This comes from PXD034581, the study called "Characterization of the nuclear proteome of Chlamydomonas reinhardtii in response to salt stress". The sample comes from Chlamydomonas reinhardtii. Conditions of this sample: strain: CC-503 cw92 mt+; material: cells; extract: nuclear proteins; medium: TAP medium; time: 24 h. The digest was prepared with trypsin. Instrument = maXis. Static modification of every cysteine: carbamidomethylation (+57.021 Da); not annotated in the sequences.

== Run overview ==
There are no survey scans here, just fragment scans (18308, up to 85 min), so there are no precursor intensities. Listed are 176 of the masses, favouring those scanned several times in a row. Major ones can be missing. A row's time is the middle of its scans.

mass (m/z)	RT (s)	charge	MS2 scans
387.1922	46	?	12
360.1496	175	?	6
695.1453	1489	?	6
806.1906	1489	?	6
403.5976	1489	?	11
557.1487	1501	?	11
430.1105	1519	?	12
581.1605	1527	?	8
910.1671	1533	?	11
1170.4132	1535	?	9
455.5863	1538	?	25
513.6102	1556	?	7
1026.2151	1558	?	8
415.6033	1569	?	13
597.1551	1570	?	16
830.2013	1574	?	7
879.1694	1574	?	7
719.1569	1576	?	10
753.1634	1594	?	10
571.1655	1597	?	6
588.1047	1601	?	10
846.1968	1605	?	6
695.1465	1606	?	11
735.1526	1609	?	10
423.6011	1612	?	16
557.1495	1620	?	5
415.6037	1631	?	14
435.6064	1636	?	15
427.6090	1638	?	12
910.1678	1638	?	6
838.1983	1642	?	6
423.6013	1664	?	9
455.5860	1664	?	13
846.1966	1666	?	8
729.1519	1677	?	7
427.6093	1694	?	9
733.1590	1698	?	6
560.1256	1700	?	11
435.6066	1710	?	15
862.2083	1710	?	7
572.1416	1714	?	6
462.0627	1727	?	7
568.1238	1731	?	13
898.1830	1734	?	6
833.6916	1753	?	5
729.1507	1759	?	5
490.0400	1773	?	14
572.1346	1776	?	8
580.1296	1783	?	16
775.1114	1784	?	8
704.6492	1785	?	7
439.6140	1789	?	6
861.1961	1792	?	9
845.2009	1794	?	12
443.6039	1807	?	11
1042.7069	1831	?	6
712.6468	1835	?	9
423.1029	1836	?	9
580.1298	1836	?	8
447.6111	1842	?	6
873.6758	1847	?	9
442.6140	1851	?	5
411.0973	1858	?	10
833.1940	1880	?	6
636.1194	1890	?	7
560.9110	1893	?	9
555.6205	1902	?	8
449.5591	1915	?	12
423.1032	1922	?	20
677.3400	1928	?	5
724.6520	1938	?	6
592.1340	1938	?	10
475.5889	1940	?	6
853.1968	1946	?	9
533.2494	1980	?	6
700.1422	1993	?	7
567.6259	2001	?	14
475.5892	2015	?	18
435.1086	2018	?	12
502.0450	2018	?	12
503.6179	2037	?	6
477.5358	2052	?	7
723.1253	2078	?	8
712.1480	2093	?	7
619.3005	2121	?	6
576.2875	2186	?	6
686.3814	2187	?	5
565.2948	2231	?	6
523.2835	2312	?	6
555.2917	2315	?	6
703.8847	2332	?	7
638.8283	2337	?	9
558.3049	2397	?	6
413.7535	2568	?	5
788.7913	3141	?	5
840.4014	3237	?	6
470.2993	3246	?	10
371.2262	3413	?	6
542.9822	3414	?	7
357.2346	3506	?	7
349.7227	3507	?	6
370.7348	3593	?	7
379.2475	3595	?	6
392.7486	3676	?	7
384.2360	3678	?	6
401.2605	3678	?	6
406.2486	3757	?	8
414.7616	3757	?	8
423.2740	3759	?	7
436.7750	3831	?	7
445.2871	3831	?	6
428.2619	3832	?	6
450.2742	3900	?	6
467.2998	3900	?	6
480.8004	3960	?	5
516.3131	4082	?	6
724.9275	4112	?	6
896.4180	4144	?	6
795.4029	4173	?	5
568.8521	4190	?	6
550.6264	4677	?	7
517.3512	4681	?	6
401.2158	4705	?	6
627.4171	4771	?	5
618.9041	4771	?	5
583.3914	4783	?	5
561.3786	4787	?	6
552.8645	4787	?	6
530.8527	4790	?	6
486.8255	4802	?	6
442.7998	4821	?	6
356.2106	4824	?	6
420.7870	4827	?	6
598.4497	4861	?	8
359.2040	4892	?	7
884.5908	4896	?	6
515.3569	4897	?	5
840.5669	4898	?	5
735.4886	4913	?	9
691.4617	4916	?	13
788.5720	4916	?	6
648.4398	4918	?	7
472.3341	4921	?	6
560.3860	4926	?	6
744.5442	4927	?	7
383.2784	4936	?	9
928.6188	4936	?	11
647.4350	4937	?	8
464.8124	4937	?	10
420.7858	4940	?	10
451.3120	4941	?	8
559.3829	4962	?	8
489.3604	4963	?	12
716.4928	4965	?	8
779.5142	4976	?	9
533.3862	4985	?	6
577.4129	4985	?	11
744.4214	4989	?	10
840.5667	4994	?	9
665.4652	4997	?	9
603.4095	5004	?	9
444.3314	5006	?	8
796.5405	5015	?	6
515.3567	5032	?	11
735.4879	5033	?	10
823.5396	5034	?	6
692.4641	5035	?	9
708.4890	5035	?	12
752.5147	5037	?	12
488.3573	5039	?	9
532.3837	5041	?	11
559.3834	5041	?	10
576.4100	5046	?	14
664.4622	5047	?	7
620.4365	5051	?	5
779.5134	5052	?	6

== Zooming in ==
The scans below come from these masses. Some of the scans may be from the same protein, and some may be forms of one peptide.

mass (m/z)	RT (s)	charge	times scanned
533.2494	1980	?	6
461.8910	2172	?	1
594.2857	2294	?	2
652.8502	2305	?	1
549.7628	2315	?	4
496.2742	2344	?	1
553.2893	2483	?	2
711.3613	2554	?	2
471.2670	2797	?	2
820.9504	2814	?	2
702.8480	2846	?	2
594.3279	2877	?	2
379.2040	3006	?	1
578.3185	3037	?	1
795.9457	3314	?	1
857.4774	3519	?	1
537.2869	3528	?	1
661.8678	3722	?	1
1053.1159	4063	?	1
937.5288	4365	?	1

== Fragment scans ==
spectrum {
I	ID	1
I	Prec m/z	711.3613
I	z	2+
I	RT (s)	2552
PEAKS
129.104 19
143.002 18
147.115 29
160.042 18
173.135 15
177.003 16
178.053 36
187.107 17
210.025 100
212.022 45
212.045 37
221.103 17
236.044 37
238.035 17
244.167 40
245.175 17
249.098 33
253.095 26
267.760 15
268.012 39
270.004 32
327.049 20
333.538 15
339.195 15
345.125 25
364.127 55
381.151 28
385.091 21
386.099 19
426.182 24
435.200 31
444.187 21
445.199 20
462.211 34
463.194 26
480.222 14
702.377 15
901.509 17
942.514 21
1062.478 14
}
Peptide: QHDVPCSVVGVPK [probable, 90%]
From: Phosphofructokinase domain-containing protein (CHLRE_12g553250v5, A8IYM0)
Ion assignments:
- 129.104: y1-H2O
- 147.115: y1
- 244.167: y2
- 249.098: b2-NH3
- 345.125: internal PCS
- 364.127: b3-NH3
- 381.151: b3
- 462.211: b8 2+
- 463.194: b4-NH3
- 480.222: b4
- 942.514: y9
- 1062.478: b10-NH3

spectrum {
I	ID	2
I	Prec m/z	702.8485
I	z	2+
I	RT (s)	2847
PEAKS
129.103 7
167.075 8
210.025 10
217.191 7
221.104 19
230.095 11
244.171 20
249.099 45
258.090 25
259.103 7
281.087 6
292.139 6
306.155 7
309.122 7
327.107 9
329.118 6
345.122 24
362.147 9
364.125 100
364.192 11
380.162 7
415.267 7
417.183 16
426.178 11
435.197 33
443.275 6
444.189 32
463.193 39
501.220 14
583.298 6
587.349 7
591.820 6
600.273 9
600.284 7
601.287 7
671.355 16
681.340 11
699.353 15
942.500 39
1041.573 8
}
Compared with scan 1, this peptide measures about 17.03 Da lighter. Recurring here: scan 1's y9. Shifted by that mass: scan 1's b3 to 364.125, b4 to 463.193.
Peptide: [-17.0265]-QHDVPCSVVGVPK [probable, 90%]
From: Phosphofructokinase domain-containing protein (CHLRE_12g553250v5, A8IYM0)
Ion assignments:
- 129.103: y1-H2O
- 221.104: a2
- 249.099: b2
- 345.122: internal PCS
- 364.125: b3
- 435.197: a4
- 444.189: internal VPCS
- 463.193: b4
- 600.284: internal PCSVVG
- 942.500: y9
- 1041.573: y10

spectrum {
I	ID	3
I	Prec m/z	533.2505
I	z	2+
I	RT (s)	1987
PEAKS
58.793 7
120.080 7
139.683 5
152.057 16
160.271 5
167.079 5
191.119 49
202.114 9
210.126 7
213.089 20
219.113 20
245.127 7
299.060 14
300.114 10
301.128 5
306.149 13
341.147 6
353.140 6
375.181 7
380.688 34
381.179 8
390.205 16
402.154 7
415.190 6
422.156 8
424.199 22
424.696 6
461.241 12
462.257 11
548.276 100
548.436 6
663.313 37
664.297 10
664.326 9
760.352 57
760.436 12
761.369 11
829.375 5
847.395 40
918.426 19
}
Peptide: FASPDSAGASR [confident, 99%]
From: Phosphofructokinase domain-containing protein (CHLRE_12g553250v5, A8IYM0)
Ion assignments:
- 120.080: imm F
- 191.119: a2
- 213.089: internal PD
- 219.113: b2
- 245.127: y2-NH3
- 306.149: b3
- 380.688: y8 2+
- 390.205: y4
- 415.190: y9-H2O 2+
- 424.199: y9 2+
- 461.241: y5
- 548.276: y6
- 663.313: y7
- 760.352: y8
- 829.375: y9-H2O
- 847.395: y9
- 918.426: y10

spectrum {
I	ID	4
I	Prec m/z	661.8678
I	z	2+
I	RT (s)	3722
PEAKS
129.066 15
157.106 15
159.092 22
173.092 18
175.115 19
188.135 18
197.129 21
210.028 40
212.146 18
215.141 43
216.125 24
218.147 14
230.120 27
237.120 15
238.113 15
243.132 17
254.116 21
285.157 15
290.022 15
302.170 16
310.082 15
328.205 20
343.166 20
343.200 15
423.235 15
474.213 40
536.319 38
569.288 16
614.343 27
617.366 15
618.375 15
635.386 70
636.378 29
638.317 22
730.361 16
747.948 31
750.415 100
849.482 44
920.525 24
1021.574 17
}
Peptide: LSTTAVDVIFTR [confident, 98%]
From: EF-hand domain-containing protein (CHLRE_12g522300v5, A0A2K3D481)
Ion assignments:
- 302.170: b3
- 423.235: y3
- 536.319: y4
- 635.386: y5
- 750.415: y6
- 849.482: y7
- 920.525: y8
- 1021.574: y9

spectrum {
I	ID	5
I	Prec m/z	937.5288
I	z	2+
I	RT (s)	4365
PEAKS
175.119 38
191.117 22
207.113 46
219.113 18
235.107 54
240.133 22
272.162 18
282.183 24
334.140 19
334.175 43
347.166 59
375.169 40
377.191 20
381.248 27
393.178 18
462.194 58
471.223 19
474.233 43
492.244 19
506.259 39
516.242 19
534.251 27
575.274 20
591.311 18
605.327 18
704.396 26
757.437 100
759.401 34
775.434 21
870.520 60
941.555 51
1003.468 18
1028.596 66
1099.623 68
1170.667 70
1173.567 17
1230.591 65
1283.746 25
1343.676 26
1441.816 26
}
Peptide: YAVVSALAASALPALVMAR [confident, 99%]
From: Large ribosomal subunit protein uL4 C-terminal domain-containing protein (CHLRE_09g397697v5, A8J0I0)
Ion assignments:
- 175.119: y1
- 207.113: a2
- 235.107: b2
- 334.175: b3
- 377.191: y3
- 381.248: internal PALV
- 591.311: b6
- 704.396: b7
- 757.437: y7
- 775.434: b8
- 870.520: y8
- 941.555: y9
- 1028.596: y10
- 1099.623: y11
- 1170.667: y12
- 1283.746: y13
- 1441.816: y15

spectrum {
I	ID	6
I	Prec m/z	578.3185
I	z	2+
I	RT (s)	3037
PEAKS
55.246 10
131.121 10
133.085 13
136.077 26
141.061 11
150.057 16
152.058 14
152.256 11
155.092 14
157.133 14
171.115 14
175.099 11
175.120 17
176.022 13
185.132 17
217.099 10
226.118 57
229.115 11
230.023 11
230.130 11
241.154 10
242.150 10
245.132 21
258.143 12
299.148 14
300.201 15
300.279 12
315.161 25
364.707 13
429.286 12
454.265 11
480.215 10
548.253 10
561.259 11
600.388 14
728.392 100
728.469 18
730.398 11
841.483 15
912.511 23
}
Peptide: GSVALPEEVVR [probable, 90%]
From: Uncharacterized protein (CHLRE_17g737200v5, A0A2K3CRH1)
Ion assignments:
- 175.120: y1
- 226.118: b3-H2O
- 258.143: internal SVA
- 315.161: b4
- 364.707: y6 2+
- 728.392: y6
- 841.483: y7
- 912.511: y8

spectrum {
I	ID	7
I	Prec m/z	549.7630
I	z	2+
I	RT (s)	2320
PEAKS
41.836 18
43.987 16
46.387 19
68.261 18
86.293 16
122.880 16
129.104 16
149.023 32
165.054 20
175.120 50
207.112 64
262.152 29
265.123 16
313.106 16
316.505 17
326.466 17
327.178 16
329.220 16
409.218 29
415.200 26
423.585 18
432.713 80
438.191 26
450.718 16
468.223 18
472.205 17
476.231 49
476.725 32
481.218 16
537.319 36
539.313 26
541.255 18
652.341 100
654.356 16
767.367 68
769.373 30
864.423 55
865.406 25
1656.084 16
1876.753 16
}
Peptide: FSPDDKFSR [confident, 99%]
From: Nucleolar protein 10 (CHLRE_05g237700v5, A8J8A6)
Ion assignments:
- 175.120: y1
- 207.112: a2
- 262.152: y2
- 409.218: y3
- 432.713: y7 2+
- 476.231: y8 2+
- 537.319: y4
- 541.255: precursor-NH3 2+
- 652.341: y5
- 767.367: y6
- 864.423: y7

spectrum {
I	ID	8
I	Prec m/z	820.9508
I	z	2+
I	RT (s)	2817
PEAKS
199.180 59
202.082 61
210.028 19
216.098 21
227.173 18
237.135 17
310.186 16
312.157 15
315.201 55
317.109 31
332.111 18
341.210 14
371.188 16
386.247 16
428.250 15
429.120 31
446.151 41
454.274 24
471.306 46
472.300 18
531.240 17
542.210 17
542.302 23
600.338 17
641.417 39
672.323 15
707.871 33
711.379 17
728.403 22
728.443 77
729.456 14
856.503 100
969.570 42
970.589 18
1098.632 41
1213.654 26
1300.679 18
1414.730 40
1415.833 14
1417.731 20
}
Peptide: LINSDEIQSAVRPAK [confident, 99%]
From: Large ribosomal subunit protein uL4 C-terminal domain-containing protein (CHLRE_09g397697v5, A8J0I0)
Ion assignments:
- 199.180: a2
- 202.082: internal NS
- 216.098: internal QS
- 227.173: b2
- 315.201: y3
- 317.109: internal NSD
- 332.111: internal SDE
- 428.250: b4
- 446.151: internal NSDE
- 454.274: y4-NH3
- 471.306: y4
- 641.417: y6
- 672.323: b6
- 707.871: y13 2+
- 728.443: y7
- 856.503: y8
- 969.570: y9
- 1098.632: y10
- 1213.654: y11
- 1300.679: y12
- 1414.730: y13

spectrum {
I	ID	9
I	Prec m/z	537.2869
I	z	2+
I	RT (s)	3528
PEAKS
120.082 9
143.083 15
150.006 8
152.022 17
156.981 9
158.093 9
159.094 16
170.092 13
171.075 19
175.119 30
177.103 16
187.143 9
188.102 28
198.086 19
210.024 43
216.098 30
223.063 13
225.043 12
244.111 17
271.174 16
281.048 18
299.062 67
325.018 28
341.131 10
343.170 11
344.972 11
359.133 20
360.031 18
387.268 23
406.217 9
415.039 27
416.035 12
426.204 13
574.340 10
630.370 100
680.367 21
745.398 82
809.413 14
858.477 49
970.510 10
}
Peptide: NTLDGWVIR [confident, 99%]
From: Origin recognition complex subunit 1 (CHLRE_10g455600v5, A0A2K3DBH8)
Ion assignments:
- 158.093: y1-NH3
- 159.094: imm W
- 175.119: y1
- 188.102: a2
- 198.086: b2-H2O
- 216.098: b2
- 271.174: y2-NH3
- 359.133: internal DGW
- 387.268: y3
- 630.370: y5
- 745.398: y6
- 858.477: y7

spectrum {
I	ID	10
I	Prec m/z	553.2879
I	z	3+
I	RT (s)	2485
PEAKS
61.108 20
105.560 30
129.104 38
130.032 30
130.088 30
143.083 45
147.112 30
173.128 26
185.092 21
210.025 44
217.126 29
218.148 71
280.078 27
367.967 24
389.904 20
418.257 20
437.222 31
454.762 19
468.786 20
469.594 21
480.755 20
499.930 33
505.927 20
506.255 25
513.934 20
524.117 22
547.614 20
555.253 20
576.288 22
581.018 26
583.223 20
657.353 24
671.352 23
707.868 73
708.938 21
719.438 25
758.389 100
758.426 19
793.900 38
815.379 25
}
Peptide: AATTDFDRYKATVAK [confident, 99%]
From: Large ribosomal subunit protein eL14 domain-containing protein (CHLRE_17g701200v5, A8IQE3)
Ion assignments:
- 130.088: y1-NH3
- 143.083: b2
- 147.112: y1
- 218.148: y2
- 468.786: y8 2+
- 505.927: y13 3+
- 547.614: precursor-NH3 3+
- 576.288: b10-H2O 2+
- 657.353: y11 2+
- 707.868: y12 2+
- 758.389: y13 2+
- 793.900: y14 2+

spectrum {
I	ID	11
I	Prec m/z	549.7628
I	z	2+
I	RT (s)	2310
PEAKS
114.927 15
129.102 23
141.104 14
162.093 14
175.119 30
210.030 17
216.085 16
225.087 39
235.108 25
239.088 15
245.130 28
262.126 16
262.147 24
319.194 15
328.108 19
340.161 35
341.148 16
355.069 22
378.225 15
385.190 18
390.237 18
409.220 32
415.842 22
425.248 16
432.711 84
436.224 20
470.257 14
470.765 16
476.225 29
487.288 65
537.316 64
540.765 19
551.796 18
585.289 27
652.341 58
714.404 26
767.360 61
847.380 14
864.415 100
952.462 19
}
Same precursor as scan 7 and at about the same time. Shared peaks include that scan's y2, y3, y4, y5, y6, y7, y7 2+ and y8 2+.
Peptide: FSPDDKFSR [confident, 99%]
From: Nucleolar protein 10 (CHLRE_05g237700v5, A8J8A6)
Ion assignments:
- 175.119: y1
- 235.108: b2
- 262.147: y2
- 409.220: y3
- 432.711: y7 2+
- 476.225: y8 2+
- 537.316: y4
- 540.765: precursor-H2O 2+
- 652.341: y5
- 767.360: y6
- 847.380: y7-NH3
- 864.415: y7

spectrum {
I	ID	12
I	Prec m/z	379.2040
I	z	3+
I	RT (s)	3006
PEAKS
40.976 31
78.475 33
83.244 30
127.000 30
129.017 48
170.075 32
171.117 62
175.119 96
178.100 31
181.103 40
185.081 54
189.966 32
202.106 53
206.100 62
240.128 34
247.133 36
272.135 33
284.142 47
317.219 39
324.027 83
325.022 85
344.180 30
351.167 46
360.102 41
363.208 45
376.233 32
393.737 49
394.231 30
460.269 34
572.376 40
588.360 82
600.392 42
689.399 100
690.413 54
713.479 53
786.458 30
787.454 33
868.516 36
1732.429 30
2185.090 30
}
Peptide: MFAPTKVWR [probable, 90%]
From: Large ribosomal subunit protein uL4 C-terminal domain-containing protein (CHLRE_09g397697v5, A8J0I0)
Ion assignments:
- 175.119: y1
- 181.103: y2 2+
- 393.737: y6 2+
- 460.269: y3
- 588.360: y4
- 689.399: y5
- 786.458: y6

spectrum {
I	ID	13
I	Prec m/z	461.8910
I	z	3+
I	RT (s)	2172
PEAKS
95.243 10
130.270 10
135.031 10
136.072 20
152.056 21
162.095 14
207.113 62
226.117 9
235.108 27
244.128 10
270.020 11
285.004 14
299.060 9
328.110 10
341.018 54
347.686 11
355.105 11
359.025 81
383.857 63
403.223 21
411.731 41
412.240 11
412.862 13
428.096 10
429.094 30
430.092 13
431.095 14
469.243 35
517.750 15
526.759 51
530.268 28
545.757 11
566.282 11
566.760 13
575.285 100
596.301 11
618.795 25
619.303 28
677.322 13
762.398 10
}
Compared with scan 11, this peptide measures about 285.14 Da heavier. The peaks in common include that scan's b2. Moved by the same mass, divided by the ion's charge: scan 11's y7 2+ to 575.285 (y9 2+ here), y8 2+ to 618.795 (y10 2+ here).
Peptide: FSPDDKFSRER [confident, 99%]
From: Nucleolar protein 10 (CHLRE_05g237700v5, A8J8A6)
Ion assignments:
- 207.113: a2
- 235.108: b2
- 244.128: internal DK
- 347.686: y5 2+
- 383.857: y9 3+
- 403.223: y6-NH3 2+
- 411.731: y6 2+
- 469.243: y7 2+
- 517.750: y8-H2O 2+
- 526.759: y8 2+
- 530.268: y4-NH3
- 566.282: y9-H2O 2+
- 575.285: y9 2+
- 618.795: y10 2+

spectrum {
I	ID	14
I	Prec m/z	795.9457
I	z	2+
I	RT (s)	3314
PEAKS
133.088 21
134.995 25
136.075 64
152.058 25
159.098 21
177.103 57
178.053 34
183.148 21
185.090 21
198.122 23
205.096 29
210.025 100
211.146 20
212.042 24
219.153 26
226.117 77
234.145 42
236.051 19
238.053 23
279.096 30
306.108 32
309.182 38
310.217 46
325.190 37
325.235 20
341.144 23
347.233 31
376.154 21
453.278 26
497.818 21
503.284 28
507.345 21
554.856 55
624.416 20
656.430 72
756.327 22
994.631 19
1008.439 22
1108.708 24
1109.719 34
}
Peptide: GFYDPQVKPIVLSK [probable, 90%]
From: Phosphofructokinase domain-containing protein (CHLRE_12g553250v5, A8IYM0)
Ion assignments:
- 136.075: imm Y
- 177.103: a2
- 205.096: b2
- 234.145: y2
- 341.144: internal DPQ
- 347.233: y3
- 453.278: internal PQVK
- 497.818: y9-NH3 2+
- 554.856: y10 2+
- 656.430: y6
- 994.631: y9-NH3
- 1108.708: y10

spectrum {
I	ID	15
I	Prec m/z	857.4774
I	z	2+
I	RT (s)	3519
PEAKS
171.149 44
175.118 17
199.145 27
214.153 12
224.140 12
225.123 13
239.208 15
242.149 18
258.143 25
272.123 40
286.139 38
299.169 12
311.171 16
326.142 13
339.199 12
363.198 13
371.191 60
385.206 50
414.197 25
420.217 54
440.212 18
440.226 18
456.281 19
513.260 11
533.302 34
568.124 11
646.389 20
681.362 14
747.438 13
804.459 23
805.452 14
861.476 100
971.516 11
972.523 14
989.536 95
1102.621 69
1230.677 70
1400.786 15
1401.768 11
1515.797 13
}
Peptide: VVDGIQLQGGTILGTSR [confident, 99%]
From: Phosphofructokinase domain-containing protein (CHLRE_12g553250v5, A8IYM0)
Ion assignments:
- 171.149: a2
- 175.118: y1
- 199.145: b2
- 214.153: internal IQ-CO
- 242.149: internal IQ
- 272.123: internal VDG
- 286.139: internal DGI
- 299.169: internal GIQ
- 363.198: y3
- 371.191: b4
- 385.206: internal VDGI
- 414.197: internal DGIQ
- 420.217: y4
- 533.302: y5
- 646.389: y6
- 747.438: y7
- 804.459: y8
- 861.476: y9
- 971.516: y10-H2O
- 972.523: y10-NH3
- 989.536: y10
- 1102.621: y11
- 1230.677: y12
- 1400.786: y14
- 1515.797: y15

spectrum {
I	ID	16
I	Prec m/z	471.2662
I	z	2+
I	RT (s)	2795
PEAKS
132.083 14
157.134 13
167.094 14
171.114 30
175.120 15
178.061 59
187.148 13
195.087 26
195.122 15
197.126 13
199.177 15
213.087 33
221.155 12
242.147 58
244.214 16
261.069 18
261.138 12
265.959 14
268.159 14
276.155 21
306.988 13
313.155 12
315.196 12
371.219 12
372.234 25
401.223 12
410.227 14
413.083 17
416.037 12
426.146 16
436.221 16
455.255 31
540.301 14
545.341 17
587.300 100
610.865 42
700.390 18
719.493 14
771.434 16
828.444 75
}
Peptide: IGALPDVEK [confident, 99%]
From: Large ribosomal subunit protein uL4 C-terminal domain-containing protein (CHLRE_09g397697v5, A8J0I0)
Ion assignments:
- 171.114: b2
- 242.147: b3
- 276.155: y2
- 587.300: y5
- 700.390: y6
- 771.434: y7
- 828.444: y8

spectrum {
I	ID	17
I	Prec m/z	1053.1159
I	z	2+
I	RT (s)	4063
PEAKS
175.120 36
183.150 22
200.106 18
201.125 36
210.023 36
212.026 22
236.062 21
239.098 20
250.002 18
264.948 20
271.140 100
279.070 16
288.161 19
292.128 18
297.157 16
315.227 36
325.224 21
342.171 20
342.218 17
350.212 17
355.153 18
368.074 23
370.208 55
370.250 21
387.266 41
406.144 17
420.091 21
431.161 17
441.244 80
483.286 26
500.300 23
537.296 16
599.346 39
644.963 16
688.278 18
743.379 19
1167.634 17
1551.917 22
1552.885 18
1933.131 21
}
Peptide: AAQVALPAVFTAPIRPDIVR [probable, 90%]
From: Large ribosomal subunit protein uL4 C-terminal domain-containing protein (CHLRE_09g397697v5, A8J0I0)
Ion assignments:
- 175.120: y1
- 271.140: b3
- 370.208: b4
- 370.250: y3-NH3
- 387.266: y3
- 441.244: b5
- 537.296: b6-NH3
- 599.346: y5
- 1551.917: y14

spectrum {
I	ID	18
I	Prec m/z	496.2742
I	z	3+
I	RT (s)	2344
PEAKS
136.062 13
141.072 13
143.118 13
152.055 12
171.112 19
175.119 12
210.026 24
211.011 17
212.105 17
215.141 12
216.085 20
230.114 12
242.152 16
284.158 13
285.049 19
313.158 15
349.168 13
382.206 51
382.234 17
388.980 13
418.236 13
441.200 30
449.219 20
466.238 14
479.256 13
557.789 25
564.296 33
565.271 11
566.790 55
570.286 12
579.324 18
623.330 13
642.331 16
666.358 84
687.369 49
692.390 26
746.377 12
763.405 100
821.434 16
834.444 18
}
Against scan 16, this peptide measures about 545.28 Da heavier. Recurring here: that scan's b2 and b3. Moved by the same mass: scan 16's y2 to 821.434 (y7 here).
Peptide: IGALPDVEKSKDSK [confident, 99%]
From: Large ribosomal subunit protein uL4 C-terminal domain-containing protein (CHLRE_09g397697v5, A8J0I0)
Ion assignments:
- 143.118: a2
- 171.112: b2
- 242.152: b3
- 349.168: y3
- 557.789: y10-H2O 2+
- 564.296: y5
- 566.790: y10 2+
- 623.330: y11 2+
- 687.369: y13 2+
- 692.390: y6
- 821.434: y7

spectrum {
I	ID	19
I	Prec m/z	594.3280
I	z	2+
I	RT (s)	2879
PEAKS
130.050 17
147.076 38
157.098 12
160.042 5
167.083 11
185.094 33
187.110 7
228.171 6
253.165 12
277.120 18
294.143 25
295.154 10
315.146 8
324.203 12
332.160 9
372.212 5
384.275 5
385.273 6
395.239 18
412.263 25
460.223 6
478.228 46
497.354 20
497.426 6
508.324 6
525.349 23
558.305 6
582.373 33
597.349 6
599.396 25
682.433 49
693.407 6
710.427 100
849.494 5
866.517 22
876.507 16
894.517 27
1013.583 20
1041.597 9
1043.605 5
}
Peptide: LRAAIGQPSFQ [confident, 99%]
From: Phosphofructokinase domain-containing protein (CHLRE_12g553250v5, A8IYM0)
Ion assignments:
- 130.050: y1-NH3
- 147.076: y1
- 157.098: internal PS-CO
- 167.083: internal PS-H2O
- 185.094: internal PS
- 253.165: b2-NH3
- 277.120: y2-NH3
- 294.143: y2
- 324.203: b3-NH3
- 332.160: internal PSF
- 395.239: b4-NH3
- 412.263: b4
- 460.223: y4-H2O
- 478.228: y4
- 497.354: a5
- 508.324: b5-NH3
- 525.349: b5
- 582.373: b6
- 682.433: a7
- 693.407: b7-NH3
- 710.427: b7
- 866.517: a9
- 876.507: b9-H2O
- 894.517: b9
- 1013.583: a10
- 1041.597: b10

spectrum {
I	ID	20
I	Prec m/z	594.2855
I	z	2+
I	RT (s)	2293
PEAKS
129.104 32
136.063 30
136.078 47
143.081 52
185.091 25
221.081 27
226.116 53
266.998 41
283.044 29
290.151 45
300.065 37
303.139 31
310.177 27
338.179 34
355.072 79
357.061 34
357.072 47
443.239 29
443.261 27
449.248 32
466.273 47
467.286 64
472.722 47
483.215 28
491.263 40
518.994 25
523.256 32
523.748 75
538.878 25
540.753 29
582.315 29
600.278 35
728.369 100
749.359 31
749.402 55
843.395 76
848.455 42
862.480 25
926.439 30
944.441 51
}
Against scan 10, the neutral mass is about 470.29 Da lighter. The peaks in common include scan 10's b2. Shifted by that mass, divided by the ion's charge: that scan's y12 2+ to 472.722 (y7 2+ here), y13 2+ to 523.256 (y8 2+ here).
Peptide: AATTDFDRYK [confident, 99%]
From: Large ribosomal subunit protein eL14 domain-containing protein (CHLRE_17g701200v5, A8IQE3)
Ion assignments:
- 136.078: imm Y
- 143.081: b2
- 226.116: b3-H2O
- 310.177: y2
- 449.248: y3-NH3
- 466.273: y3
- 472.722: y7 2+
- 523.256: y8 2+
- 728.369: y5
- 843.395: y6
- 926.439: y7-H2O
- 944.441: y7

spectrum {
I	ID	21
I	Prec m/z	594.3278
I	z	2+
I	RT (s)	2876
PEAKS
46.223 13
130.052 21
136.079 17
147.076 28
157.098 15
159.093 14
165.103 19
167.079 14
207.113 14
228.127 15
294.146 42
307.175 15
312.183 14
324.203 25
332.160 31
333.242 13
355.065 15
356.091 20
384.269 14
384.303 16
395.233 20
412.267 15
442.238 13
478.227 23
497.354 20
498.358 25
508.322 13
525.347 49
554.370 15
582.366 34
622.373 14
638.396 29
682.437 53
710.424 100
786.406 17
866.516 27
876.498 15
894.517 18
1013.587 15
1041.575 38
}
The same precursor as scan 19 and at about the same time. Recurring here: scan 19's b5, b6, b7, b9, b10, y1, y2 and y4.
Peptide: LRAAIGQPSFQ [confident, 99%]
From: Phosphofructokinase domain-containing protein (CHLRE_12g553250v5, A8IYM0)
Ion assignments:
- 130.052: y1-NH3
- 147.076: y1
- 294.146: y2
- 324.203: b3-NH3
- 332.160: internal PSF
- 384.269: a4
- 395.233: b4-NH3
- 412.267: b4
- 478.227: y4
- 497.354: a5
- 508.322: b5-NH3
- 525.347: b5
- 554.370: a6
- 582.366: b6
- 682.437: a7
- 710.424: b7
- 866.516: a9
- 876.498: b9-H2O
- 894.517: b9
- 1013.587: a10
- 1041.575: b10

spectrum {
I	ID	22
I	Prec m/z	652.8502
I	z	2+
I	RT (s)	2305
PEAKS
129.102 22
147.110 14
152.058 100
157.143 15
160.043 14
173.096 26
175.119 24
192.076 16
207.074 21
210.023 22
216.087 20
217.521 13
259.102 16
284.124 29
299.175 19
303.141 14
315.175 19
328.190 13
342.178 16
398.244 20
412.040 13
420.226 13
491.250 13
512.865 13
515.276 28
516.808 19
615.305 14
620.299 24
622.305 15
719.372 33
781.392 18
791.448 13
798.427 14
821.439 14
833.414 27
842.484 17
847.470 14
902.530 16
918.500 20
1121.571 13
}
Peptide: ALMAAKVEASSAR [confident, 99%]
From: Phosphofructokinase domain-containing protein (CHLRE_12g553250v5, A8IYM0)
Ion assignments:
- 175.119: y1
- 315.175: y3-H2O
- 420.226: y4
- 491.250: y5
- 620.299: y6
- 719.372: y7
- 847.470: y8
- 918.500: y9

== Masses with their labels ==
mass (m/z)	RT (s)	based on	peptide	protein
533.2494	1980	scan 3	FASPDSAGASR	Phosphofructokinase domain-containing protein (A8IYM0)
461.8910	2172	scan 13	FSPDDKFSRER	Nucleolar protein 10 (A8J8A6)
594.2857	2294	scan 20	AATTDFDRYK	Large ribosomal subunit protein eL14 domain-containing protein (A8IQE3)
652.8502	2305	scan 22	ALMAAKVEASSAR	Phosphofructokinase domain-containing protein (A8IYM0)
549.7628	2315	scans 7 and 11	FSPDDKFSR	Nucleolar protein 10 (A8J8A6)
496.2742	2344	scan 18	IGALPDVEKSKDSK	Large ribosomal subunit protein uL4 C-terminal domain-containing protein (A8J0I0)
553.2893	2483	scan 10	AATTDFDRYKATVAK	Large ribosomal subunit protein eL14 domain-containing protein (A8IQE3)
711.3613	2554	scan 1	QHDVPCSVVGVPK	Phosphofructokinase domain-containing protein (A8IYM0)
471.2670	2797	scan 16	IGALPDVEK	Large ribosomal subunit protein uL4 C-terminal domain-containing protein (A8J0I0)
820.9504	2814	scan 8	LINSDEIQSAVRPAK	Large ribosomal subunit protein uL4 C-terminal domain-containing protein (A8J0I0)
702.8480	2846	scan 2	[-17.0265]-QHDVPCSVVGVPK	Phosphofructokinase domain-containing protein (A8IYM0)
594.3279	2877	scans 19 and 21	LRAAIGQPSFQ	Phosphofructokinase domain-containing protein (A8IYM0)
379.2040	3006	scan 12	MFAPTKVWR	Large ribosomal subunit protein uL4 C-terminal domain-containing protein (A8J0I0)
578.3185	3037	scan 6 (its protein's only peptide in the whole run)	GSVALPEEVVR	Uncharacterized protein (A0A2K3CRH1) (rests on one peptide)
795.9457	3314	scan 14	GFYDPQVKPIVLSK	Phosphofructokinase domain-containing protein (A8IYM0)
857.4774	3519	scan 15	VVDGIQLQGGTILGTSR	Phosphofructokinase domain-containing protein (A8IYM0)
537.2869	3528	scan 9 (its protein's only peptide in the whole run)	NTLDGWVIR	Origin recognition complex subunit 1 (A0A2K3DBH8) (rests on one peptide)
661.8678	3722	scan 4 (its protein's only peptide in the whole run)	LSTTAVDVIFTR	EF-hand domain-containing protein (A0A2K3D481) (rests on one peptide)
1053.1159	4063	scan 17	AAQVALPAVFTAPIRPDIVR	Large ribosomal subunit protein uL4 C-terminal domain-containing protein (A8J0I0)
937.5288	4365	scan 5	YAVVSALAASALPALVMAR	Large ribosomal subunit protein uL4 C-terminal domain-containing protein (A8J0I0)

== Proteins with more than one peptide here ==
- Scans 1, 2, 3, 14, 15, 19, 21 and 22: 6 peptides of Phosphofructokinase domain-containing protein (CHLRE_12g553250v5, A8IYM0). These scans cover residues 99-109, 199-212, 214-230, 271-283, 308-320 and 502-512 of its 512 residues.
- Scans 5, 8, 12, 16, 17 and 18: 6 peptides of Large ribosomal subunit protein uL4 C-terminal domain-containing protein (CHLRE_09g397697v5, A8J0I0). These scans cover residues 19-38, 101-109, 122-140, 174-187 and 292-306 of its 410 residues.
- Scans 7, 11 and 13: 2 peptides of Nucleolar protein 10 (CHLRE_05g237700v5, A8J8A6). These scans cover residues 35-45 of its 64 residues.
- Scans 10 and 20: 2 peptides of Large ribosomal subunit protein eL14 domain-containing protein (CHLRE_17g701200v5, A8IQE3). These scans cover residues 100-114 of its 137 residues.